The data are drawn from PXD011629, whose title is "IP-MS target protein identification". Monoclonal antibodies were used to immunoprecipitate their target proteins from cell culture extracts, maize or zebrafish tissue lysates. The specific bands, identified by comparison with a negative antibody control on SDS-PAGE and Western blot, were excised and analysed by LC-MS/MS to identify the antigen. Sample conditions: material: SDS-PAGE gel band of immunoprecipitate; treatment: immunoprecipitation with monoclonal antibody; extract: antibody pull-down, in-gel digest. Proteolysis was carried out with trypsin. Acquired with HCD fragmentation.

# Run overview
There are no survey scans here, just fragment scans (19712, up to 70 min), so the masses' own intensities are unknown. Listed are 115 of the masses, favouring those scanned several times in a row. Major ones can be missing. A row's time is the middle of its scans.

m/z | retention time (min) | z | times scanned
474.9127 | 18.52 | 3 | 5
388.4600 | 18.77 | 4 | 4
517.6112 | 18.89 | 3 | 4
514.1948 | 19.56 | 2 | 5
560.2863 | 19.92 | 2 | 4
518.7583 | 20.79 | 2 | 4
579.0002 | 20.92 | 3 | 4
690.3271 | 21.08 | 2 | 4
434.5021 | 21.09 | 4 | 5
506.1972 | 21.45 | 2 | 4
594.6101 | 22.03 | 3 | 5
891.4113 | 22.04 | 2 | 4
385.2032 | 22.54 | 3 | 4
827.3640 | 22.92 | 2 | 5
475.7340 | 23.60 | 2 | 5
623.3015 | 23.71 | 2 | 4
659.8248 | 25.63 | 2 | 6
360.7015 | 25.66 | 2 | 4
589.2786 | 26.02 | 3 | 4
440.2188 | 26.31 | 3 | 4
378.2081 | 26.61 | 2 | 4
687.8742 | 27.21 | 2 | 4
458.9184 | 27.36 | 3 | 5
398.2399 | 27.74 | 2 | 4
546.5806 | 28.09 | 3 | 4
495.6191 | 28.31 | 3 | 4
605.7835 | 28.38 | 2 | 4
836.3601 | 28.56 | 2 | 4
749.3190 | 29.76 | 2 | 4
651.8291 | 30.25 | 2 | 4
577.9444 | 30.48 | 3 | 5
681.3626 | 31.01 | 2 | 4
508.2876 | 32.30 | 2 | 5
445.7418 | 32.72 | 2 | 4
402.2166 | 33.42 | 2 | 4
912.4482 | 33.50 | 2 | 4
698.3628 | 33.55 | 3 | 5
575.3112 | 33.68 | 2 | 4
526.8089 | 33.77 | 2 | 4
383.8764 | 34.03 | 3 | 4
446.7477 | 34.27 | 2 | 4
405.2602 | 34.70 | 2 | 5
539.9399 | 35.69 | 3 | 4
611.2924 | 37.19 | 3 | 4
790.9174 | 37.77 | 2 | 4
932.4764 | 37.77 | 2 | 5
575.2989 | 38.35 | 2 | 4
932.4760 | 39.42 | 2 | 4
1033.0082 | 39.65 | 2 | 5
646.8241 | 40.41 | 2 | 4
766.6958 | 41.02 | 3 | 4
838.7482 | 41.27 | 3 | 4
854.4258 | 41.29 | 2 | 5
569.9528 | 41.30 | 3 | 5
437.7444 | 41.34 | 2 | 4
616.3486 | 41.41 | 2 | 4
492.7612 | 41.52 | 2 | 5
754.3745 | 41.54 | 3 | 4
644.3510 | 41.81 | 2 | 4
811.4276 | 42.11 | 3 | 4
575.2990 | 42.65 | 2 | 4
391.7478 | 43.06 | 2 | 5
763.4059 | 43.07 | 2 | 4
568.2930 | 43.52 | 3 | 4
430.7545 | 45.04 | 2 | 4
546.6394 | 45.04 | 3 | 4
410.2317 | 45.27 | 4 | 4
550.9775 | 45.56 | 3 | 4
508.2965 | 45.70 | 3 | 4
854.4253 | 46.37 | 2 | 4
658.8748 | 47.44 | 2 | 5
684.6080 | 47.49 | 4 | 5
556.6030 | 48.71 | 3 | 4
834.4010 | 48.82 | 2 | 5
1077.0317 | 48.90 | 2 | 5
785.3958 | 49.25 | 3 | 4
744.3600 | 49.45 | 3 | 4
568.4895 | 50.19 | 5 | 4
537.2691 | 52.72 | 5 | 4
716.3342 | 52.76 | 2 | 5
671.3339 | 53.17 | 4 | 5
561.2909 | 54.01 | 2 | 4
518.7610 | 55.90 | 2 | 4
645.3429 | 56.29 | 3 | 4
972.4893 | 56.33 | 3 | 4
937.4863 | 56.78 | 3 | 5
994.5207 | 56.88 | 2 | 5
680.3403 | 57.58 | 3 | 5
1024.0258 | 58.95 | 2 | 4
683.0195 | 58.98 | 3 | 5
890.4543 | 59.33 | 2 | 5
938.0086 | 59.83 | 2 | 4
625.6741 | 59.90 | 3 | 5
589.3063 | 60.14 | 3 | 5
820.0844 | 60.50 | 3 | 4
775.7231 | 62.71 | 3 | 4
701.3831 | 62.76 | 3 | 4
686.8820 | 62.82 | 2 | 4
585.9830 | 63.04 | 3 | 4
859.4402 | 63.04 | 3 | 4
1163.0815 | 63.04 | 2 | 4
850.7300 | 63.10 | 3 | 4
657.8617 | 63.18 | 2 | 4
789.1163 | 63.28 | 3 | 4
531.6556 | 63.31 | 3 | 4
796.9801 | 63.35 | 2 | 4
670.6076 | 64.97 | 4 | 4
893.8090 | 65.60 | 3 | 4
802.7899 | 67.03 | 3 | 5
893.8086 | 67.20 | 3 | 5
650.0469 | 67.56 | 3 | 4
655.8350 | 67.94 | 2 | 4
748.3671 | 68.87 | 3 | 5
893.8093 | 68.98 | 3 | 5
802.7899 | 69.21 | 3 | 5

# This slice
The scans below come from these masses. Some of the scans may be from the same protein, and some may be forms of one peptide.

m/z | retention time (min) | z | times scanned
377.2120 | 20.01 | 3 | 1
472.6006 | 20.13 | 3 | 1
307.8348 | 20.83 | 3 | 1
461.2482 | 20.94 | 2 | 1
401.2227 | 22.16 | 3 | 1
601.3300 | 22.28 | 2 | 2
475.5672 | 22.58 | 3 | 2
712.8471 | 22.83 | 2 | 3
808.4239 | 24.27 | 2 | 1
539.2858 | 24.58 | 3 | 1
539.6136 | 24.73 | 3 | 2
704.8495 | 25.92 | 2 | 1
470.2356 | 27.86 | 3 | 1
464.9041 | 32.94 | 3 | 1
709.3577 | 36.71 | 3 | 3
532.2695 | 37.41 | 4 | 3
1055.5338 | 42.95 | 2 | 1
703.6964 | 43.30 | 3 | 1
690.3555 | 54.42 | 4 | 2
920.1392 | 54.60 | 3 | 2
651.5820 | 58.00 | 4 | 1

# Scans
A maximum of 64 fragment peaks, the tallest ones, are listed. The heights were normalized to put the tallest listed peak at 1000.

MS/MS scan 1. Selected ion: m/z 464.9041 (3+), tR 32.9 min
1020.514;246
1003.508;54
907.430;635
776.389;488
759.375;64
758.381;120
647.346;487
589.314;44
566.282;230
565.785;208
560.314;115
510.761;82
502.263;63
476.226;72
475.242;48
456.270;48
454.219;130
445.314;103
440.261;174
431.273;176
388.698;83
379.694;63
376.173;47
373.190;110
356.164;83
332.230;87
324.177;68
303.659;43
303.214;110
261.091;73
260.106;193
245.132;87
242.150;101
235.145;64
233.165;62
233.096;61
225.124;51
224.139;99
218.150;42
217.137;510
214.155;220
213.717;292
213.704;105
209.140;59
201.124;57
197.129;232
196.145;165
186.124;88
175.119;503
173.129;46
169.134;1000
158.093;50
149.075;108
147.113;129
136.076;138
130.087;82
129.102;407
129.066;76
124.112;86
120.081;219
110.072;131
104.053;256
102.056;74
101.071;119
Assignments: 907.430 -> y7 | 217.137 -> a2 | 175.119 -> y1 | 776.389 -> y6 | 647.346 -> y5 | 104.053 -> immonium M | 1020.514 -> y8 | 566.282 -> y9-NH3++ | 214.155 -> int(QL-CO) | 565.785 -> y9-H2O++ | 260.106 -> int(MQ) | 431.273 -> y3 | 454.219 -> y7++ | 758.381 -> y6-H2O | 101.071 -> immonium Q | 560.314 -> y4 | 303.214 -> y2 | 373.190 -> b3 | 242.150 -> int(QL) | 245.132 -> b2 | 356.164 -> b3-NH3 | 388.698 -> y6++ | 510.761 -> y8++ | 102.056 -> immonium E | 261.091 -> int(ME) | 324.177 -> y5++ | 379.694 -> y6-H2O++ | 233.096 -> int(ME-CO) | 158.093 -> y1-NH3
Ranked matches:
  LMQLMESEQKR, probability 99%
Protein: Kinectin (KTN1, Q86UP2, Homo sapiens)

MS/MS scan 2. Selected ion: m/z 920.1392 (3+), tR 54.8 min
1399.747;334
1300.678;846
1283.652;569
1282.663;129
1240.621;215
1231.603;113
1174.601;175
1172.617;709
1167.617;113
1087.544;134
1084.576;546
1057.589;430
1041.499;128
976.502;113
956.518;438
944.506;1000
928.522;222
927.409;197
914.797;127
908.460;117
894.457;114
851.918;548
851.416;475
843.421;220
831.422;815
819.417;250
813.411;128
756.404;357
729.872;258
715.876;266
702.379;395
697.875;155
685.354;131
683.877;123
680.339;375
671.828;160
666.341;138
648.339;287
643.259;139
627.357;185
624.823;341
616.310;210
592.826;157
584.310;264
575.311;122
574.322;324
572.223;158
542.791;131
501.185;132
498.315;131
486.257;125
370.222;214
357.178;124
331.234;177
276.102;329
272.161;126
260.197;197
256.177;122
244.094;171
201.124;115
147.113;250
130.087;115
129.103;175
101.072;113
Assignments: 944.506 -> y8 | 1300.678 -> y11 | 831.422 -> y7 | 1172.617 -> y10 | 1283.652 -> y11-NH3 | 851.918 -> b14++ isotope | 1084.576 -> b9 | 851.416 -> b14++ | 956.518 -> b8 | 1057.589 -> y9 | 702.379 -> y6 | 680.339 -> b11++ | 756.404 -> b6 | 1399.747 -> y12 | 276.102 -> int(QM[Oxidation]) | 574.322 -> y5 | 729.872 -> b12++ | 147.113 -> y1 | 928.522 -> a8 | 370.222 -> b3 | 616.310 -> b10++ | 260.197 -> y2 | 627.357 -> b5 | 331.234 -> y3 | 129.103 -> y1-H2O | 244.094 -> int(QD) | 671.828 -> b11-NH3++ | 542.791 -> b9++ | 685.354 -> y6-NH3 | 498.315 -> b4 | 1282.663 -> y11-H2O | 813.411 -> y7-H2O | 357.178 -> int(QDI) | 256.177 -> b2 | 201.124 -> int(SL) | 130.087 -> y1-NH3 | 101.072 -> immonium Q | 1167.617 -> b10-CH4SO | 1231.603 -> b10
Ranked matches:
  RVNKEESLQM[Oxidation]QVQDILEQNEALK, probability 99%
Protein: Kinectin (KTN1, Q86UP2, Homo sapiens)

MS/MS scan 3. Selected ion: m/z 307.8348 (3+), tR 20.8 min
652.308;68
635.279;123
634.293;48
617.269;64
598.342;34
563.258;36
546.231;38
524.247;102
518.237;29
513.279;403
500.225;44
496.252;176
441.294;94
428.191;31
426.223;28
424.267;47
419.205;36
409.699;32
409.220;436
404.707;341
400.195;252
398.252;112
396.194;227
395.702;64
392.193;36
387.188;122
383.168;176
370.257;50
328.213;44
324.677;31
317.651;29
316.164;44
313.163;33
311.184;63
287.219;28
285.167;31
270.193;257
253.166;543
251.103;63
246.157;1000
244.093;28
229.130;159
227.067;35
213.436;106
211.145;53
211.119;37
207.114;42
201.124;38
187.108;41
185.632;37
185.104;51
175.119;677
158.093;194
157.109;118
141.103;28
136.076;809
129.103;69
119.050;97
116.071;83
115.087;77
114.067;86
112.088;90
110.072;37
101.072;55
Assignments: 246.157 -> y2 | 136.076 -> immonium Y | 175.119 -> y1 | 253.166 -> b2-NH3 | 409.220 -> y3 | 513.279 -> b4 | 404.707 -> y6++ | 270.193 -> b2 | 400.195 -> int(RQD) | 396.194 -> y6-NH3++ | 158.093 -> y1-NH3 | 496.252 -> b4-NH3 | 229.130 -> y2-NH3 | 635.279 -> y5-NH3 | 157.109 -> y1-H2O | 398.252 -> b3 | 524.247 -> y4 | 112.088 -> immonium R-NH3 | 652.308 -> y5 | 395.702 -> y6-H2O++ | 101.072 -> immonium Q | 370.257 -> a3 | 634.293 -> y5-H2O | 392.193 -> y3-NH3 | 563.258 -> int(RQDY) | 285.167 -> int(RQ) | 317.651 -> y5-H2O++ | 244.093 -> int(QD)
Ranked matches:
  LRQDYAR, probability 99%
Protein: Kinectin (KTN1, Q86UP2, Homo sapiens)

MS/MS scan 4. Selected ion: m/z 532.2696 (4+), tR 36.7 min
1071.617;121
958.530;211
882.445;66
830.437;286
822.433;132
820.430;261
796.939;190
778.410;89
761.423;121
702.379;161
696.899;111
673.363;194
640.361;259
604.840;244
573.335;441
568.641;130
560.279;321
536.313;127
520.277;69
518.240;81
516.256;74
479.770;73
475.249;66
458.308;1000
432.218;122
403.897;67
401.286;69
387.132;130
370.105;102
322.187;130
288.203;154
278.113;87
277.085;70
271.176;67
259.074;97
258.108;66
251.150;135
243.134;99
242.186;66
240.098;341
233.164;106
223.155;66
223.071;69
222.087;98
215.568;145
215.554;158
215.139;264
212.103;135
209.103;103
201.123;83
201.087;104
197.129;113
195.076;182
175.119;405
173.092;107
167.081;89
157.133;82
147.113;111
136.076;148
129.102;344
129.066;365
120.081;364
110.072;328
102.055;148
Assignments: 458.308 -> y4 | 573.335 -> y5 | 175.119 -> y1 | 240.098 -> b2-H2O | 110.072 -> immonium H | 830.437 -> y7 | 215.139 -> int(EI-CO) | 640.361 -> y11++ | 604.840 -> y10++ | 958.530 -> y8 | 796.939 -> y14++ | 702.379 -> y6 | 288.203 -> y2 | 102.055 -> a1 | 251.150 -> int(HL) | 387.132 -> b3-H2O | 322.187 -> int(IAH) | 536.313 -> y9++ | 1071.617 -> y9 | 761.423 -> y13++ | 696.899 -> y12++ | 173.092 -> int(EA-CO) | 201.087 -> int(EA) | 209.103 -> int(AH) | 243.134 -> int(EI) | 259.074 -> int(M[Oxidation]E-H2O) | 479.770 -> y8++ | 277.085 -> int(M[Oxidation]E) | 401.286 -> y3 | 271.176 -> y2-NH3 | 242.186 -> int(LK) | 258.108 -> b2 | 223.155 -> int(HL-CO)
Ranked matches:
  EQM[Oxidation]EAEIAHLKQEN[Deamidated]GILR, probability 99%
Protein: Kinectin (KTN1, Q86UP2, Homo sapiens)

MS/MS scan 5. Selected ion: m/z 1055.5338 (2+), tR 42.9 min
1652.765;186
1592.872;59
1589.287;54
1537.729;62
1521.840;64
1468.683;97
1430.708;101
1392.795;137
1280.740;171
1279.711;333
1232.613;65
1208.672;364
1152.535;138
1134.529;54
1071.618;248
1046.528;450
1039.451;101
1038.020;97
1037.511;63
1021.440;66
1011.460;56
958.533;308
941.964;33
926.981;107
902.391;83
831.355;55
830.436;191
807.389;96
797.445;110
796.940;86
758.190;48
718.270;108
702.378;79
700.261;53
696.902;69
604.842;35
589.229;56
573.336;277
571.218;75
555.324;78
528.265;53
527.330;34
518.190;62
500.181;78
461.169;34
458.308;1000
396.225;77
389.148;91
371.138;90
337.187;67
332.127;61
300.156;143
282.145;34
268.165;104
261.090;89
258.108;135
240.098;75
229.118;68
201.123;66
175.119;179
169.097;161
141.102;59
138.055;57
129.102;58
Compared with scan 4, the neutral mass is about 16.00 Da lighter. Recurring here: scan 4's y5, y6, y7, y8, y9, y10++, y12++ and y14++.
Assignments: 458.308 -> y4 | 1046.528 -> p-H2O++ | 1208.672 -> y10 | 1279.711 -> y11 | 958.533 -> y8 | 573.336 -> y5 | 1071.618 -> y9 | 830.436 -> y7 | 1652.765 -> b14 | 175.119 -> y1 | 1152.535 -> b10 | 1392.795 -> y12 | 258.108 -> b2 | 797.445 -> y14++ isotope | 718.270 -> b6 | 926.981 -> y16++ | 1039.451 -> b9 | 389.148 -> b3 | 371.138 -> b3-H2O | 261.090 -> int(ME) | 796.940 -> y14++ | 902.391 -> b8 | 702.378 -> y6 | 500.181 -> b4-H2O | 240.098 -> b2-H2O | 571.218 -> b5-H2O | 696.902 -> y12++ | 1021.440 -> b9-H2O | 1521.840 -> y13 | 518.190 -> b4 | 1537.729 -> b13 | 332.127 -> int(MEA) | 1592.872 -> y14 | 1011.460 -> a9 | 589.229 -> b5 | 831.355 -> b7 | 1134.529 -> b10-H2O | 700.261 -> b6-H2O | 604.842 -> y10++ | 461.169 -> int(MEAE)
Ranked matches:
  EQMEAEIAHLKQEN[Deamidated]GILR, probability 99%
Protein: Kinectin (KTN1, Q86UP2, Homo sapiens)

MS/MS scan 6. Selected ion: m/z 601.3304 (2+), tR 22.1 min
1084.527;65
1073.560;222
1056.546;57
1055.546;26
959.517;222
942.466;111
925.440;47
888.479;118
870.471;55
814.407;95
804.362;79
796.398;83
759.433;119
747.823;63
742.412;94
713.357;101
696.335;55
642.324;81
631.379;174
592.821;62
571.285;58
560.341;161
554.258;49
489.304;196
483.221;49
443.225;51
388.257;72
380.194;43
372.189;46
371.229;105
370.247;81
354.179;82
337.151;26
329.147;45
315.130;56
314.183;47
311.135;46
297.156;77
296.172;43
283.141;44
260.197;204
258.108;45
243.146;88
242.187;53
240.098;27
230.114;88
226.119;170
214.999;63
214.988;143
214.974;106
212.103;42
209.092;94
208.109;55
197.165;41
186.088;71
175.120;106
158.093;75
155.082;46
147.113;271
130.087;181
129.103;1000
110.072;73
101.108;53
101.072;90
Assignments: 129.103 -> y1-H2O | 147.113 -> y1 | 1073.560 -> y10 | 959.517 -> y9 | 260.197 -> y2 | 489.304 -> y4 | 130.087 -> y1-NH3 | 631.379 -> y6 | 226.119 -> b2-NH3 | 560.341 -> y5 | 759.433 -> y7 | 888.479 -> y8 | 942.466 -> b9 | 371.229 -> y3-NH3 | 713.357 -> b7 | 814.407 -> b8 | 742.412 -> y7-NH3 | 101.072 -> immonium Q | 243.146 -> b2 | 230.114 -> int(TQ) | 796.398 -> b8-H2O | 642.324 -> b6 | 370.247 -> y3-H2O | 297.156 -> b3-NH3 | 158.093 -> int(NA-CO) | 388.257 -> y3 | 186.088 -> int(NA) | 592.821 -> p-NH3++ | 571.285 -> b5 | 315.130 -> int(NAE) | 870.471 -> y8-H2O | 696.335 -> b7-NH3 | 101.108 -> a1 | 242.187 -> y2-H2O | 443.225 -> b4 | 554.258 -> b5-NH3 | 314.183 -> b3 | 925.440 -> b9-NH3 | 311.135 -> int(AEQ-H2O) | 372.189 -> int(QAAT) | 258.108 -> int(EQ) | 329.147 -> int(AEQ) | 296.172 -> b3-H2O | 212.103 -> int(TQ-H2O) | 240.098 -> int(EQ-H2O) | 1055.546 -> b10
Ranked matches:
  KNAEQAATQLK, probability 99%
Protein: Kinectin (KTN1, Q86UP2, Homo sapiens)

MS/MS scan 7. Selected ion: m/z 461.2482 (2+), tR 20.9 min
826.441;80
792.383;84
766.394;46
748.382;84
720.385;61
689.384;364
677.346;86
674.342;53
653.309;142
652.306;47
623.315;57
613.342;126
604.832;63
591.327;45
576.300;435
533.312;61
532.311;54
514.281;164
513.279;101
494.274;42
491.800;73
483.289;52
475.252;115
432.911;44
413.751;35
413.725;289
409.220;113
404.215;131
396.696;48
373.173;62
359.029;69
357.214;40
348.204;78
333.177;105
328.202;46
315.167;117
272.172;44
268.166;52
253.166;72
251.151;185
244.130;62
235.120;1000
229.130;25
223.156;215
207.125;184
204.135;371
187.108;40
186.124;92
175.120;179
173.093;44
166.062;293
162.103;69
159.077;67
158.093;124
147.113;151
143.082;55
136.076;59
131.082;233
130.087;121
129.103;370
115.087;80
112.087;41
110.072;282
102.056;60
Same neutral mass as scan 3, at another charge and at about the same time. The peaks in common include scan 3's b4, y1, y3 and y5.
Assignments: 175.120 -> y1 | 158.093 -> y1-NH3 | 409.220 -> y3 | 513.279 -> b4 | 253.166 -> b2-NH3 | 136.076 -> immonium Y | 652.306 -> y5 | 112.087 -> immonium R-NH3 | 229.130 -> y2-NH3
Ranked matches:
  LRQDYAR, probability 85%
  other, probability 15%
Protein: Kinectin (KTN1, Q86UP2, Homo sapiens)

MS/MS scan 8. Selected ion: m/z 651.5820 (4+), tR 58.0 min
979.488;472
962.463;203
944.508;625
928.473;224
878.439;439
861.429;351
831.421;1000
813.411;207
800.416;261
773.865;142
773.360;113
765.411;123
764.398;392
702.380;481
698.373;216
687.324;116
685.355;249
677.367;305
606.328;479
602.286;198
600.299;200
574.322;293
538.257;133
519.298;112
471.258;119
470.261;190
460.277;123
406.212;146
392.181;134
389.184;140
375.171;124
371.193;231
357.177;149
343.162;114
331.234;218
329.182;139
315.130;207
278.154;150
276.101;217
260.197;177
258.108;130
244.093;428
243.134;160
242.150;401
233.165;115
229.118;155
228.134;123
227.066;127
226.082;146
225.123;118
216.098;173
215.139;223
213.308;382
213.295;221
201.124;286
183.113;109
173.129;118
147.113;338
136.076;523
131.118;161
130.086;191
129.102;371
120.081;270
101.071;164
Assignments: 831.421 -> y7 | 944.508 -> y8 | 702.380 -> y6 | 764.398 -> y13++ | 129.102 -> y1-H2O | 147.113 -> y1 | 574.322 -> y5 | 800.416 -> b7 | 685.355 -> y6-NH3 | 371.193 -> int(LEQ) | 928.473 -> b8 | 331.234 -> y3 | 315.130 -> int(NEA) | 813.411 -> y7-H2O | 600.299 -> b5 | 602.286 -> b10++ | 130.086 -> y1-NH3 | 470.261 -> int(QDIL) | 260.197 -> y2 | 101.071 -> immonium Q | 357.177 -> int(QDI) | 773.865 -> b13++ isotope | 389.184 -> int(LQM[Oxidation]) | 329.182 -> int(SLQ) | 538.257 -> b9++ | 375.171 -> int(M[Oxidation]QV) | 460.277 -> y4 | 471.258 -> b4 | 687.324 -> b6 | 343.162 -> int(VQD) | 773.360 -> b13++
Ranked matches:
  VNKEESLQM[Oxidation]QVQDILEQNEALK as its M+1 isotope, probability 99%
Protein: Kinectin (KTN1, Q86UP2, Homo sapiens)

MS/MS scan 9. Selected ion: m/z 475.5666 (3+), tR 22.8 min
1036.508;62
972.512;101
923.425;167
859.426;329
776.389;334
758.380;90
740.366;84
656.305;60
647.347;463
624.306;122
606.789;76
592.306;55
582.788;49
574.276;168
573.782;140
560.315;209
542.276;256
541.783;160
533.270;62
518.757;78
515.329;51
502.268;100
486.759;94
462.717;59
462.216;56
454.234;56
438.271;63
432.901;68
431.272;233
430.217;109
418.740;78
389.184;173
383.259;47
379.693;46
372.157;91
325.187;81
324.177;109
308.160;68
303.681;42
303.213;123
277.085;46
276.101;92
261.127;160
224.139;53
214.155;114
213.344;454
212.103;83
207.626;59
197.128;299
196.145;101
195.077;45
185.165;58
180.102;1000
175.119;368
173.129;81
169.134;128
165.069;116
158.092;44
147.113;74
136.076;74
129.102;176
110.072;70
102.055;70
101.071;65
Relative to scan 1, this peptide measures about 31.99 Da heavier. Recurring here: scan 1's y1, y2, y3, y4, y5, y5++ and y6.
Assignments: 647.347 -> y5 | 175.119 -> y1 | 776.389 -> y6 | 859.426 -> y7-CH4SO | 197.128 -> b2-CH4SO | 431.272 -> y3 | 560.315 -> y4 | 389.184 -> b3 | 574.276 -> y9-NH3++ | 923.425 -> y7 | 261.127 -> b2 | 573.782 -> y9-H2O++ | 303.213 -> y2 | 624.306 -> y10-CH4SO++ | 324.177 -> y5++ | 430.217 -> y7-CH4SO++ | 972.512 -> y8-CH4SO | 502.268 -> b4 | 486.759 -> y8-CH4SO++ | 372.157 -> b3-NH3 | 758.380 -> y6-H2O | 325.187 -> b3-CH4SO | 518.757 -> y8++ | 102.055 -> immonium E | 101.071 -> immonium Q | 438.271 -> b4-CH4SO | 1036.508 -> y8 | 656.305 -> y10++ | 207.626 -> y3-NH3++ | 462.717 -> y7++ isotope | 454.234 -> p-CH4SO+++ | 462.216 -> y7++ | 582.788 -> y9++ | 379.693 -> y6-H2O++ | 158.092 -> y1-NH3
Ranked matches:
  LM[Oxidation]QLM[Oxidation]ESEQKR, probability 99%
Protein: Kinectin (KTN1, Q86UP2, Homo sapiens)

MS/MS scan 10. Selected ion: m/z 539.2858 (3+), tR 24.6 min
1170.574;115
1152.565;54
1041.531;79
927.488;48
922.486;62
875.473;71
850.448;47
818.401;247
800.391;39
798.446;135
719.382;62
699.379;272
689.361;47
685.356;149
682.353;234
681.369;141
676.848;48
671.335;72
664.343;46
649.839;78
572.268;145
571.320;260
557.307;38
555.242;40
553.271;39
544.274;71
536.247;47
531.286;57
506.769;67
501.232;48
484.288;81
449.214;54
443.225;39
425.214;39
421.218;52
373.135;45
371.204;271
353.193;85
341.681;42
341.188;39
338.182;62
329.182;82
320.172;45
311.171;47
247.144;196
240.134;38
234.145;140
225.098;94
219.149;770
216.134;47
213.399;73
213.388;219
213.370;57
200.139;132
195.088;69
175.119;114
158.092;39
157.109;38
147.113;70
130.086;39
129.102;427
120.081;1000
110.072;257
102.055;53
Assignments: 120.081 -> immonium F | 219.149 -> a2 | 129.102 -> y1-H2O | 699.379 -> y6 | 371.204 -> y3 | 571.320 -> y5 | 110.072 -> immonium H | 818.401 -> b7 | 682.353 -> y6-NH3 | 247.144 -> b2 | 685.356 -> y12++ | 681.369 -> y6-H2O | 234.145 -> y2 | 798.446 -> y7 | 200.139 -> int(AK) | 1170.574 -> y10 | 225.098 -> int(HS) | 353.193 -> y3-H2O | 329.182 -> int(AKE) | 484.288 -> y4 | 1041.531 -> y9 | 649.839 -> y11++ | 147.113 -> y1 | 338.182 -> int(SLH) | 1152.565 -> y10-H2O | 102.055 -> immonium E | 501.232 -> int(KENE) | 676.848 -> y12-NH3++ | 927.488 -> y8 | 216.134 -> y2-H2O | 311.171 -> int(AKE-H2O) | 689.361 -> b6 | 373.135 -> int(ENE) | 320.172 -> int(SLH-H2O) | 341.681 -> y6-NH3++ | 341.188 -> y6-H2O++ | 443.225 -> int(AKEN) | 130.086 -> y1-NH3 | 425.214 -> int(SLHS) | 800.391 -> b7-H2O | 557.307 -> b5-H2O
Ranked matches:
  FVAKENEVQSLHSK, probability 99%
Protein: Kinectin (KTN1, Q86UP2, Homo sapiens)

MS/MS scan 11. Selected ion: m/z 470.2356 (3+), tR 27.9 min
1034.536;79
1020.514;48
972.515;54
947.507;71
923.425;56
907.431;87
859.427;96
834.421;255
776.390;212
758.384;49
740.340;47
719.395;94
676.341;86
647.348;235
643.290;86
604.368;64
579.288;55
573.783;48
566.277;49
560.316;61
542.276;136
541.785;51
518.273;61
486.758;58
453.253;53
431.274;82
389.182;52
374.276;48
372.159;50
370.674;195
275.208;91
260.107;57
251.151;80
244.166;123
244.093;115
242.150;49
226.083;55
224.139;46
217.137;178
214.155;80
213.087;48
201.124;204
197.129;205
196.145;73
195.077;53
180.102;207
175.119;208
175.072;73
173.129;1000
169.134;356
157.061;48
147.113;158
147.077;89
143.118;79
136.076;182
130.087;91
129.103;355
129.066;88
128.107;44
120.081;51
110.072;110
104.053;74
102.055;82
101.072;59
Relative to scan 9, this peptide measures about 15.99 Da lighter. Shared peaks include scan 9's b3, y1, y3, y4, y5 and y6. Shifted by that mass: scan 9's y7 to 907.431, y8 to 1020.514.
Assignments: 647.348 -> y5 | 776.390 -> y6 | 175.119 -> y1 | 197.129 -> b2-CH4SO | 907.431 -> y7 | 102.055 -> immonium E | 431.274 -> y3 | 104.053 -> immonium M | 560.316 -> y4 | 101.072 -> immonium Q | 389.182 -> b3 | 372.159 -> b3-NH3 | 566.277 -> y9-NH3++ | 758.384 -> y6-H2O | 1020.514 -> y8
Ranked matches:
  LM[Oxidation]QLMESEQKR, probability 95%
Protein: Kinectin (KTN1, Q86UP2, Homo sapiens)

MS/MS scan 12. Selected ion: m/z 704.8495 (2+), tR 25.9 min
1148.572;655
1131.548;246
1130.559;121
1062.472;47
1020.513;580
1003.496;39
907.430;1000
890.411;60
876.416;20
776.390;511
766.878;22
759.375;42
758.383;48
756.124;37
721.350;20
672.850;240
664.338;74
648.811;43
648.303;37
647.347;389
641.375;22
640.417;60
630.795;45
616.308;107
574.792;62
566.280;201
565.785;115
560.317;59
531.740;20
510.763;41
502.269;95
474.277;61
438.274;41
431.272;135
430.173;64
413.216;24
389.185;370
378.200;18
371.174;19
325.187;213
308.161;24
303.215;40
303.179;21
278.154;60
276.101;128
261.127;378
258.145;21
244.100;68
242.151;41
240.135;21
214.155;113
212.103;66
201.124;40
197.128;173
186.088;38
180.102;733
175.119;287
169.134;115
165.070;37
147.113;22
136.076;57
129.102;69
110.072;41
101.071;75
Same neutral mass as scan 11, at another charge, but 2 min earlier. Shared peaks include that scan's b3, y1, y3, y4, y5, y6, y7 and y8.
Assignments: 907.430 -> y7 | 1148.572 -> y9 | 1020.513 -> y8 | 776.390 -> y6 | 647.347 -> y5 | 261.127 -> b2 | 389.185 -> b3 | 175.119 -> y1 | 1131.548 -> y9-NH3 | 672.850 -> p-CH4SO++ | 325.187 -> b3-CH4SO | 566.280 -> y9-NH3++ | 197.128 -> b2-CH4SO | 431.272 -> y3 | 276.101 -> int(M[Oxidation]Q) | 1130.559 -> y9-H2O | 565.785 -> y9-H2O++ | 214.155 -> int(QL-CO) | 616.308 -> y10-CH4SO++ | 502.269 -> b4 | 101.071 -> immonium Q | 574.792 -> y9++ | 474.277 -> a4 | 890.411 -> y7-NH3 | 560.317 -> y4 | 758.383 -> y6-H2O | 242.151 -> int(QL) | 510.763 -> y8++ | 438.274 -> b4-CH4SO | 303.215 -> y2 | 1003.496 -> y8-NH3 | 648.303 -> y10++ | 371.174 -> b3-H2O
Ranked matches:
  LM[Oxidation]QLMESEQKR, probability 99%
Protein: Kinectin (KTN1, Q86UP2, Homo sapiens)

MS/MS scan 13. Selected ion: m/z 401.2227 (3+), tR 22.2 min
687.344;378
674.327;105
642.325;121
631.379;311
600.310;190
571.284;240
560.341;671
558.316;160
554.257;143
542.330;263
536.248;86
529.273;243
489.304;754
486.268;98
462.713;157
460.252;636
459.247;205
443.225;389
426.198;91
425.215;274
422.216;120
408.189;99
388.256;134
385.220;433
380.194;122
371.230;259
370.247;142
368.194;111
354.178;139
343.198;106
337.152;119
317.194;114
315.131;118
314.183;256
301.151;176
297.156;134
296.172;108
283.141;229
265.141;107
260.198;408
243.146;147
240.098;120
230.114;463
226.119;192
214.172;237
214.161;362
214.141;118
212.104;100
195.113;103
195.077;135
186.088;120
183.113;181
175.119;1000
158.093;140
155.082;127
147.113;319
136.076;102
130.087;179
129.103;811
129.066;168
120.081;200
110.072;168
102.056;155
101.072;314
The same neutral mass as scan 6, in a different charge state and at about the same time. The peaks in common include scan 6's b5, b6, y1, y2, y3, y4, y5 and y6.
Assignments: 129.103 -> y1-H2O | 489.304 -> y4 | 560.341 -> y5 | 260.198 -> y2 | 443.225 -> b4 | 147.113 -> y1 | 101.072 -> immonium Q | 631.379 -> y6 | 425.215 -> b4-H2O | 542.330 -> y5-H2O | 371.230 -> y3-NH3 | 314.183 -> b3 | 571.284 -> b5 | 283.141 -> int(ATQ-H2O) | 226.119 -> b2-NH3 | 130.087 -> y1-NH3 | 301.151 -> int(ATQ) | 102.056 -> immonium E | 243.146 -> b2 | 554.257 -> b5-NH3 | 370.247 -> y3-H2O | 297.156 -> b3-NH3 | 388.256 -> y3 | 642.325 -> b6 | 315.131 -> int(NAE) | 296.172 -> b3-H2O | 343.198 -> int(TQL) | 426.198 -> b4-NH3
Ranked matches:
  KNAEQAATQLK, probability 99%
Protein: Kinectin (KTN1, Q86UP2, Homo sapiens)

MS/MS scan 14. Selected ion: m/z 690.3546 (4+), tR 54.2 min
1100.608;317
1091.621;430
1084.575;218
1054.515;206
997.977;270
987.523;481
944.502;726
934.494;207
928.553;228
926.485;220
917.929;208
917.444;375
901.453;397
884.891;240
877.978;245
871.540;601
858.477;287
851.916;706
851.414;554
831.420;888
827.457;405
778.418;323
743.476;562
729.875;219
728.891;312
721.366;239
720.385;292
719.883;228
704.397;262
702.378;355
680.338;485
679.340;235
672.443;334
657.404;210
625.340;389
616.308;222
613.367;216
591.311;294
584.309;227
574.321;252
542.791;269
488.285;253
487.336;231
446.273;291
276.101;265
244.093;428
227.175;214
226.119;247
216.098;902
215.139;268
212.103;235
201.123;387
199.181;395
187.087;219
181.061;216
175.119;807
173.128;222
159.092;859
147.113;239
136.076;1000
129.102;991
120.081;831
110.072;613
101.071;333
The same neutral mass as scan 2, in a different charge state. The peaks in common include that scan's b11++, b12++, b14++, y1, y5, y6, y7 and y8.
Assignments: 129.102 -> y1-H2O | 831.420 -> y7 | 120.081 -> b2-NH3++ | 944.502 -> y8 | 851.916 -> b14++ isotope | 851.414 -> b14++ | 680.338 -> b11++ | 702.378 -> y6 | 101.071 -> immonium Q | 542.791 -> b9++ | 574.321 -> y5 | 147.113 -> y1 | 721.366 -> b12-NH3++ | 616.308 -> b10++ | 729.875 -> b12++ | 1084.575 -> b9
Ranked matches:
  RVNKEESLQM[Oxidation]QVQDILEQNEALK, probability 90%
Protein: Kinectin (KTN1, Q86UP2, Homo sapiens)

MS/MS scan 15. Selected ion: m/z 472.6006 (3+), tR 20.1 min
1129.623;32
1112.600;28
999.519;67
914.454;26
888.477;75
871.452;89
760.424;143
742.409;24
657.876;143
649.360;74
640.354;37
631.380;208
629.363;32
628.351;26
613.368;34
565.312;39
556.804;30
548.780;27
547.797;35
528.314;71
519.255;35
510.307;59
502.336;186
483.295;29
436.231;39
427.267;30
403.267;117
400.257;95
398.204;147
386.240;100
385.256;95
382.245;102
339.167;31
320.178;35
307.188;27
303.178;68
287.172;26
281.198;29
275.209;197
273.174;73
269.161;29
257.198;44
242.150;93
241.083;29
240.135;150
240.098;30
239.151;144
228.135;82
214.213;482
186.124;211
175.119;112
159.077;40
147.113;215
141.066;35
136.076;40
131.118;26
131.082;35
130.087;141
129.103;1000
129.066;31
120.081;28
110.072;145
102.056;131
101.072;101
Assignments: 129.103 -> y1-H2O | 147.113 -> y1 | 186.124 -> int(GK) | 631.380 -> y5 | 275.209 -> y2 | 502.336 -> y4 | 760.424 -> y6 | 657.876 -> y11++ | 130.087 -> y1-NH3 | 102.056 -> immonium E | 403.267 -> y3 | 382.245 -> b4-H2O | 101.072 -> immonium Q | 386.240 -> y3-NH3 | 400.257 -> b4 | 385.256 -> y3-H2O | 242.150 -> int(LQ) | 871.452 -> y7-NH3 | 228.135 -> int(VQ) | 888.477 -> y7 | 649.360 -> y11-NH3++ | 528.314 -> b5 | 999.519 -> y8-NH3 | 510.307 -> b5-H2O | 257.198 -> y2-H2O | 159.077 -> b2 | 436.231 -> y7-NH3++ | 565.312 -> y9++ | 131.082 -> a2 | 141.066 -> b2-H2O | 320.178 -> b6-NH3++ | 613.368 -> y5-H2O | 629.363 -> y10++ | 1129.623 -> y9 | 427.267 -> int(GKLQ) | 556.804 -> y9-NH3++ | 269.161 -> b3-H2O | 1112.600 -> y9-NH3 | 307.188 -> y5-H2O++ | 914.454 -> b8 | 287.172 -> b3 | 742.409 -> y6-H2O
Ranked matches:
  TGKLQQEEVQKK, probability 99%
Protein: Kinectin (KTN1, Q86UP2, Homo sapiens)

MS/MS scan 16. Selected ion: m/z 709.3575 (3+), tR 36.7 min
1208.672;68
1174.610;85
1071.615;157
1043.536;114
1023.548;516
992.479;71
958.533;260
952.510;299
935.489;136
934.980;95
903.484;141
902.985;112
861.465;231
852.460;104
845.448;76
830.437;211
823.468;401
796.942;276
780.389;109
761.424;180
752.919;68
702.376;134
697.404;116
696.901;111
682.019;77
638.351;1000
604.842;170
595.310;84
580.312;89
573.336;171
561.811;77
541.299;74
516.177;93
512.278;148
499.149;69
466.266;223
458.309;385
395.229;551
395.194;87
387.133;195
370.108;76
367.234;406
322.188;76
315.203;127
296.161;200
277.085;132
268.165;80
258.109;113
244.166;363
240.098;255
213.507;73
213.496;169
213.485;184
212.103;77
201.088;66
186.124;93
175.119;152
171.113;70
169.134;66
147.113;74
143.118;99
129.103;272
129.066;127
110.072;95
The same neutral mass as scan 4, in a different charge state and at about the same time. Shared peaks include that scan's y6, y7, y8, y9, y10++, y12++, y13++ and y14++.
Assignments: 458.309 -> y4 | 796.942 -> y14++ | 958.533 -> y8 | 240.098 -> b2-H2O | 861.465 -> y15++ | 830.437 -> y7 | 387.133 -> b3-H2O | 761.424 -> y13++ | 573.336 -> y5 | 604.842 -> y10++ | 1071.615 -> y9 | 175.119 -> y1 | 903.484 -> y16-CH4SO++ isotope | 935.489 -> y16++ isotope | 702.376 -> y6 | 697.404 -> y12++ isotope | 258.109 -> b2 | 902.985 -> y16-CH4SO++ | 696.901 -> y12++ | 852.460 -> y15-H2O++ | 110.072 -> immonium H | 934.980 -> y16++ | 516.177 -> b4-H2O | 322.188 -> int(IAH) | 1208.672 -> y10
Ranked matches:
  EQM[Oxidation]EAEIAHLKQEN[Deamidated]GILR, probability 99%
Protein: Kinectin (KTN1, Q86UP2, Homo sapiens)

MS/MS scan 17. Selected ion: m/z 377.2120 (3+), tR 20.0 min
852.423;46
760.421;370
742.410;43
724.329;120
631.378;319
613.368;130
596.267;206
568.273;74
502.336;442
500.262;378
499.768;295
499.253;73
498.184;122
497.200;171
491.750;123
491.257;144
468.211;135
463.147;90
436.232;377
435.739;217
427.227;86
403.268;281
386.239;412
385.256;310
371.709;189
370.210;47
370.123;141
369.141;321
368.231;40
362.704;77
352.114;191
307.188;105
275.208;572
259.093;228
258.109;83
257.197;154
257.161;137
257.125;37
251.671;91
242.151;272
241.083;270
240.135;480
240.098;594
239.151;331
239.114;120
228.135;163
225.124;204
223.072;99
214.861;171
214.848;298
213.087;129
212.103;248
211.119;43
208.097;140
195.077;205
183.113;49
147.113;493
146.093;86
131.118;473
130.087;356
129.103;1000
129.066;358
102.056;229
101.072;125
Compared with scan 15, the neutral mass is about 286.17 Da lighter. Shared peaks include scan 15's y1, y2, y3, y4, y5 and y6. Moved by the same mass: scan 15's b5 to 242.151 (b2 here).
Assignments: 129.103 -> y1-H2O | 275.208 -> y2 | 147.113 -> y1 | 502.336 -> y4 | 386.239 -> y3-NH3 | 500.262 -> y8-NH3++ | 436.232 -> y7-NH3++ | 760.421 -> y6 | 130.087 -> y1-NH3 | 631.378 -> y5 | 385.256 -> y3-H2O | 499.768 -> y8-H2O++ | 403.268 -> y3 | 242.151 -> b2 | 102.056 -> immonium E | 435.739 -> y7-H2O++ | 225.124 -> b2-NH3 | 371.709 -> y6-H2O++ | 257.197 -> y2-H2O | 613.368 -> y5-H2O | 101.072 -> immonium Q | 307.188 -> y5-H2O++ | 251.671 -> y4++ | 499.253 -> b4 | 370.210 -> b3 | 742.410 -> y6-H2O
Ranked matches:
  LQQEEVQKK, probability 99%
Protein: Kinectin (KTN1, Q86UP2, Homo sapiens)

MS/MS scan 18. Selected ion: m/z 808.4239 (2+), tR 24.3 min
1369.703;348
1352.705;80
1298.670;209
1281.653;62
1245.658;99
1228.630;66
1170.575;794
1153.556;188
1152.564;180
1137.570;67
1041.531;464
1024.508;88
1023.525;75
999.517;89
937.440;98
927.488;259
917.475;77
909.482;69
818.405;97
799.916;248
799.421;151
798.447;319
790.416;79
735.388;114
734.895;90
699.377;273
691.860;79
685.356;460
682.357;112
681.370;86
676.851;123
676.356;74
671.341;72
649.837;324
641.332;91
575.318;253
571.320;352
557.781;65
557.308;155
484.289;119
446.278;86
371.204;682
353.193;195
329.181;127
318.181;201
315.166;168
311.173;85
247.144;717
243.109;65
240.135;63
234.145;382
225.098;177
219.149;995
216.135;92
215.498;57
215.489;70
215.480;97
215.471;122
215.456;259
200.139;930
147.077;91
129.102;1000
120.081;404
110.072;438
Same neutral mass as scan 10, in a different charge state and at about the same time. Shared peaks include scan 10's y5, y6, y7, y8, y9, y10, y11++ and y12++.
Assignments: 129.102 -> y1-H2O | 219.149 -> a2 | 200.139 -> int(AK) | 1170.575 -> y10 | 247.144 -> b2 | 371.204 -> y3 | 1041.531 -> y9 | 685.356 -> y12++ | 110.072 -> immonium H | 120.081 -> immonium F | 234.145 -> y2 | 571.320 -> y5 | 1369.703 -> y12 | 649.837 -> y11++ | 798.447 -> y7 | 699.377 -> y6 | 927.488 -> y8 | 575.318 -> b5 | 799.916 -> p-NH3++ | 1298.670 -> y11 | 318.181 -> b3 | 353.193 -> y3-H2O | 1153.556 -> y10-NH3 | 1152.564 -> y10-H2O | 225.098 -> int(HS) | 315.166 -> int(VQS) | 557.308 -> b5-H2O | 799.421 -> p-H2O++ | 329.181 -> int(AKE) | 676.851 -> y12-NH3++ | 484.289 -> y4 | 682.357 -> y6-NH3 | 1245.658 -> b11 | 818.405 -> b7 | 216.135 -> y2-H2O | 734.895 -> y13++ | 1024.508 -> y9-NH3 | 681.370 -> y6-H2O | 446.278 -> b4 | 311.173 -> int(AKE-H2O) | 691.860 -> b12++ | 917.475 -> b8 | 1023.525 -> y9-H2O | 676.356 -> y12-H2O++ | 909.482 -> y8-H2O | 1228.630 -> b11-NH3 | 557.781 -> b10-H2O++ | 1281.653 -> y11-NH3
Ranked matches:
  FVAKENEVQSLHSK, probability 99%
Protein: Kinectin (KTN1, Q86UP2, Homo sapiens)

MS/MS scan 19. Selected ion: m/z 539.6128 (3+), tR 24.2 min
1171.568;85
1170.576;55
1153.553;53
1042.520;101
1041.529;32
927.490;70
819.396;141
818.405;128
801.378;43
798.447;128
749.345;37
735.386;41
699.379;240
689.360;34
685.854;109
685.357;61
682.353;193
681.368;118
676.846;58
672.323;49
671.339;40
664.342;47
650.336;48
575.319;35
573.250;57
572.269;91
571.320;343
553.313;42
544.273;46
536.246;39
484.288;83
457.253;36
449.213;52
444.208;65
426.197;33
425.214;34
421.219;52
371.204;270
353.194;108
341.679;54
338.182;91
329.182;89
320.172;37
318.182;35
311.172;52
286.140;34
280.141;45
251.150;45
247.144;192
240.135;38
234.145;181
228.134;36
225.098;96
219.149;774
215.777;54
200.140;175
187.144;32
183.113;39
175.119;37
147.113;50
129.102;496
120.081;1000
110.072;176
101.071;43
Relative to scan 10, this peptide measures about 0.98 Da heavier. Recurring here: that scan's y1, y2, y3, y4, y5, y6, y7 and y8. Shifted by that mass, divided by the ion's charge: scan 10's b7 to 819.396, y9 to 1042.520, y10 to 1171.568, y11++ to 650.336, y12++ to 685.854.
Assignments: 120.081 -> immonium F | 219.149 -> a2 | 129.102 -> y1-H2O | 571.320 -> y5 | 371.204 -> y3 | 699.379 -> y6 | 682.353 -> y6-NH3 | 247.144 -> b2 | 234.145 -> y2 | 110.072 -> immonium H | 200.140 -> int(AK) | 819.396 -> b7 | 798.447 -> y7 | 681.368 -> y6-H2O | 685.854 -> y12++ | 353.194 -> y3-H2O | 1042.520 -> y9 | 225.098 -> int(HS) | 338.182 -> int(SLH) | 329.182 -> int(AKE) | 1171.568 -> y10 | 484.288 -> y4 | 927.490 -> y8 | 444.208 -> int(AKEN[Deamidated]) | 676.846 -> y12-H2O++ | 341.679 -> y6-NH3++ | 1153.553 -> y10-H2O | 311.172 -> int(AKE-H2O) | 147.113 -> y1 | 650.336 -> y11++ | 251.150 -> int(LH) | 801.378 -> b7-H2O | 101.071 -> immonium Q | 553.313 -> y5-H2O | 735.386 -> y13++ | 320.172 -> int(SLH-H2O) | 228.134 -> int(VQ) | 575.319 -> b5 | 318.182 -> b3 | 425.214 -> int(SLHS)
Ranked matches:
  FVAKEN[Deamidated]EVQSLHSK, probability 98%
Protein: Kinectin (KTN1, Q86UP2, Homo sapiens)

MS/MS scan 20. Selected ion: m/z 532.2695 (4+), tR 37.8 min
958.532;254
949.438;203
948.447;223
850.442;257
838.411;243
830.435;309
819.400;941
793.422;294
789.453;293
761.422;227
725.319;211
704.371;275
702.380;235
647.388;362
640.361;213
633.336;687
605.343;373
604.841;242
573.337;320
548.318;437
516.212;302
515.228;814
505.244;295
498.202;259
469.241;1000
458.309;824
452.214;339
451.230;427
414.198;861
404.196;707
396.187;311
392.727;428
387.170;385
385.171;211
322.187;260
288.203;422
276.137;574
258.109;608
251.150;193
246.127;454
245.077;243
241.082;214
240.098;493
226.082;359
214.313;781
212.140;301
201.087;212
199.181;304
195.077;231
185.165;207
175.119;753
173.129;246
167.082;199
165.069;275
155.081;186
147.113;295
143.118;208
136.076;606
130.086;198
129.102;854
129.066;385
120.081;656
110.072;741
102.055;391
The same precursor as scan 4. Recurring here: that scan's y4, y5, y6, y7, y8, y10++, y11++ and y13++.
Assignments: 458.309 -> y4 | 175.119 -> y1 | 110.072 -> immonium H | 258.109 -> b2 | 240.098 -> b2-H2O | 451.230 -> int(EIAH) | 288.203 -> y2 | 102.055 -> a1 | 573.337 -> y5 | 830.435 -> y7 | 322.187 -> int(IAH) | 958.532 -> y8 | 604.841 -> y10++ | 702.380 -> y6 | 761.422 -> y13++ | 241.082 -> b2-NH3 | 640.361 -> y11++
Ranked matches:
  EQM[Oxidation]EAEIAHLKQEN[Deamidated]GILR, probability 99%
Protein: Kinectin (KTN1, Q86UP2, Homo sapiens)

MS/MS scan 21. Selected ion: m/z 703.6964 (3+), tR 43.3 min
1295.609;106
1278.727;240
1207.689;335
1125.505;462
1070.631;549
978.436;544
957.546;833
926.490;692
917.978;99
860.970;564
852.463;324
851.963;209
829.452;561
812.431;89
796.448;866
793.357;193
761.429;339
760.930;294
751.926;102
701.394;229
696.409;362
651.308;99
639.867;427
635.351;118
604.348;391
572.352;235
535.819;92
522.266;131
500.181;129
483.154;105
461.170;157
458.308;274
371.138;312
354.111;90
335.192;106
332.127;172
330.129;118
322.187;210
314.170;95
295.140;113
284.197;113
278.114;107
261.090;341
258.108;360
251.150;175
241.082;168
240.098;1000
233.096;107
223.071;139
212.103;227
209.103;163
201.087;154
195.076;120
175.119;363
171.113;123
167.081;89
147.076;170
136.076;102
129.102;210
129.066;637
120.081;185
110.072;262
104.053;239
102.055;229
Relative to scan 5, the neutral mass is about 0.99 Da lighter. Shared peaks include scan 5's b2, y1 and y4. Shifted by that mass: scan 5's y5 to 572.352, y6 to 701.394, y7 to 829.452, y8 to 957.546, y9 to 1070.631.
Assignments: 240.098 -> b2-H2O | 796.448 -> y14++ | 957.546 -> y8 | 926.490 -> y16++ | 860.970 -> y15++ | 829.452 -> y7 | 1070.631 -> y9 | 639.867 -> y11++ | 604.348 -> y10++ | 175.119 -> y1 | 696.409 -> y12++ | 258.108 -> b2 | 261.090 -> int(ME) | 761.429 -> y13++ isotope | 1207.689 -> y10 | 852.463 -> y15-NH3++ | 371.138 -> b3-H2O | 760.930 -> y13++ | 458.308 -> y4 | 110.072 -> immonium H | 1278.727 -> y11 | 104.053 -> immonium M | 572.352 -> y5 | 102.055 -> a1 | 701.394 -> y6 | 322.187 -> int(IAH) | 851.963 -> y15-H2O++ | 251.150 -> int(HL) | 332.127 -> int(MEA) | 241.082 -> b2-NH3 | 209.103 -> int(AH) | 461.170 -> int(MEAE) | 201.087 -> int(EA) | 500.181 -> b4-H2O | 171.113 -> int(GI) | 330.129 -> int(EAE) | 284.197 -> int(GIL) | 233.096 -> int(ME-CO) | 751.926 -> y13-H2O++ | 917.978 -> y16-NH3++ | 314.170 -> int(AEI) | 535.819 -> y9++ | 812.431 -> y7-NH3
Ranked matches:
  EQMEAEIAHLKQENGILR, probability 99%
Protein: Kinectin (KTN1, Q86UP2, Homo sapiens)

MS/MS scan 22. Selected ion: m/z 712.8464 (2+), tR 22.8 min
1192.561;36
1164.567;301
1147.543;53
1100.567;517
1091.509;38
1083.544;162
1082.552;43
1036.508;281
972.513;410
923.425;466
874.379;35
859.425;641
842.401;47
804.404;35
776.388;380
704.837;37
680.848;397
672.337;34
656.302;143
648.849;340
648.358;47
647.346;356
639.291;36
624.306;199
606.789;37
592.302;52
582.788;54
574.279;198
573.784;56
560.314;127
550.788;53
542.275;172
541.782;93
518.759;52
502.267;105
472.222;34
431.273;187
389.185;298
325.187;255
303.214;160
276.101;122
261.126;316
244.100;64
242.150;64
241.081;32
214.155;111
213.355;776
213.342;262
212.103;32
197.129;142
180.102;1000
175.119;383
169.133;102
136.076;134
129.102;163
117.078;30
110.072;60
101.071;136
Same neutral mass as scan 9, in a different charge state and at about the same time. Shared peaks include that scan's y4, y5, y6, y7, y8, y8++, y9++ and y10++.
Assignments: 859.425 -> y7-CH4SO | 1100.567 -> y9-CH4SO | 923.425 -> y7 | 972.513 -> y8-CH4SO | 680.848 -> p-CH4SO++ | 175.119 -> y1 | 776.388 -> y6 | 647.346 -> y5 | 261.126 -> b2 | 1164.567 -> y9 | 389.185 -> b3 | 1036.508 -> y8 | 325.187 -> b3-CH4SO | 624.306 -> y10-CH4SO++ | 574.279 -> y9-NH3++ | 431.273 -> y3 | 303.214 -> y2 | 656.302 -> y10++ | 197.129 -> b2-CH4SO | 101.071 -> immonium Q | 560.314 -> y4 | 502.267 -> b4 | 573.784 -> y9-H2O++ | 582.788 -> y9++ | 550.788 -> y9-CH4SO++ | 1147.543 -> y9-NH3 | 518.759 -> y8++
Ranked matches:
  LM[Oxidation]QLM[Oxidation]ESEQKR, probability 99%
Protein: Kinectin (KTN1, Q86UP2, Homo sapiens)

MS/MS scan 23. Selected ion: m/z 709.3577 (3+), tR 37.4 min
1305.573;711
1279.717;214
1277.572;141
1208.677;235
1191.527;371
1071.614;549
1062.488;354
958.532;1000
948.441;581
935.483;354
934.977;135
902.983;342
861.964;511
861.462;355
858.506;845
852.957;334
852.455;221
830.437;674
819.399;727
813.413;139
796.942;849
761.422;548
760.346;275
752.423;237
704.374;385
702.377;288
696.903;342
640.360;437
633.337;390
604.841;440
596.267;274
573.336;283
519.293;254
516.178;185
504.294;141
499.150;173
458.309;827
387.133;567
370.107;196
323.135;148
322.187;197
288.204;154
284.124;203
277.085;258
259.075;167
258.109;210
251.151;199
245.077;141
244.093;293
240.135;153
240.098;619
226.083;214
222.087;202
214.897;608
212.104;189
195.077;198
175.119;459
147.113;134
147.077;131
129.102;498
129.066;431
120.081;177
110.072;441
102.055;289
Same precursor as scan 16. The peaks in common include scan 16's y9, y10, y10++, y12++, y13++, y14++, y15++ and y16++.
Assignments: 958.532 -> y8 | 796.942 -> y14++ | 458.309 -> y4 | 830.437 -> y7 | 240.098 -> b2-H2O | 387.133 -> b3-H2O | 1071.614 -> y9 | 761.422 -> y13++ | 861.964 -> y15++ isotope | 175.119 -> y1 | 110.072 -> immonium H | 604.841 -> y10++ | 640.360 -> y11++ | 861.462 -> y15++ | 902.983 -> y16-CH4SO++ | 696.903 -> y12++ | 852.957 -> y15-NH3++ | 102.055 -> a1 | 702.377 -> y6 | 573.336 -> y5 | 277.085 -> int(M[Oxidation]E) | 752.423 -> y13-H2O++ | 1208.677 -> y10 | 852.455 -> y15-H2O++ | 1279.717 -> y11 | 258.109 -> b2 | 251.151 -> int(HL) | 322.187 -> int(IAH) | 516.178 -> b4-H2O | 259.075 -> int(M[Oxidation]E-H2O) | 288.204 -> y2 | 245.077 -> int(EN[Deamidated]) | 813.413 -> y7-NH3 | 934.977 -> y16++
Ranked matches:
  EQM[Oxidation]EAEIAHLKQEN[Deamidated]GILR, probability 99%
Protein: Kinectin (KTN1, Q86UP2, Homo sapiens)

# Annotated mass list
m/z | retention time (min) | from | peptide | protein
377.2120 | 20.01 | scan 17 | LQQEEVQKK | KTN1
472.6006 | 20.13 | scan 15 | TGKLQQEEVQKK | KTN1
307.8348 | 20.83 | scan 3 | LRQDYAR | KTN1
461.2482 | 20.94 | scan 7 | LRQDYAR | KTN1
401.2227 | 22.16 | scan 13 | KNAEQAATQLK | KTN1
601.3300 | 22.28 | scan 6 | KNAEQAATQLK | KTN1
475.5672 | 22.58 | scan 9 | LM[Oxidation]QLM[Oxidation]ESEQKR | KTN1
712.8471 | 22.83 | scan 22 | LM[Oxidation]QLM[Oxidation]ESEQKR | KTN1
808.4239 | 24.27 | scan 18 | FVAKENEVQSLHSK | KTN1
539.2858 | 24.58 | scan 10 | FVAKENEVQSLHSK | KTN1
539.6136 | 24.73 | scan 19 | FVAKEN[Deamidated]EVQSLHSK | KTN1
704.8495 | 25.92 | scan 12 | LM[Oxidation]QLMESEQKR | KTN1
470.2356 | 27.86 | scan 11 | LM[Oxidation]QLMESEQKR | KTN1
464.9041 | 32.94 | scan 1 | LMQLMESEQKR | KTN1
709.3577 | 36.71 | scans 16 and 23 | EQM[Oxidation]EAEIAHLKQEN[Deamidated]GILR | KTN1
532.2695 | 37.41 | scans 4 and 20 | EQM[Oxidation]EAEIAHLKQEN[Deamidated]GILR | KTN1
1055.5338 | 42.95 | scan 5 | EQMEAEIAHLKQEN[Deamidated]GILR | KTN1
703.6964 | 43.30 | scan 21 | EQMEAEIAHLKQENGILR | KTN1
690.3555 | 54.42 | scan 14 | RVNKEESLQM[Oxidation]QVQDILEQNEALK | KTN1
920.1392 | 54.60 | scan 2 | RVNKEESLQM[Oxidation]QVQDILEQNEALK | KTN1
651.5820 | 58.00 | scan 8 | VNKEESLQM[Oxidation]QVQDILEQNEALK as its M+1 isotope | KTN1

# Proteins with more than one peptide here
- Scans 1, 2, 3, 4, 5, 6, 7, 8, 9, 10, 11, 12, 13, 14, 15, 16, 17, 18, 19, 20, 21, 22 and 23: 9 peptides of Kinectin (KTN1, Q86UP2, Homo sapiens). These scans cover residues 413-430, 451-457, 466-487, 522-535 and 550-582 of its 1357 residues.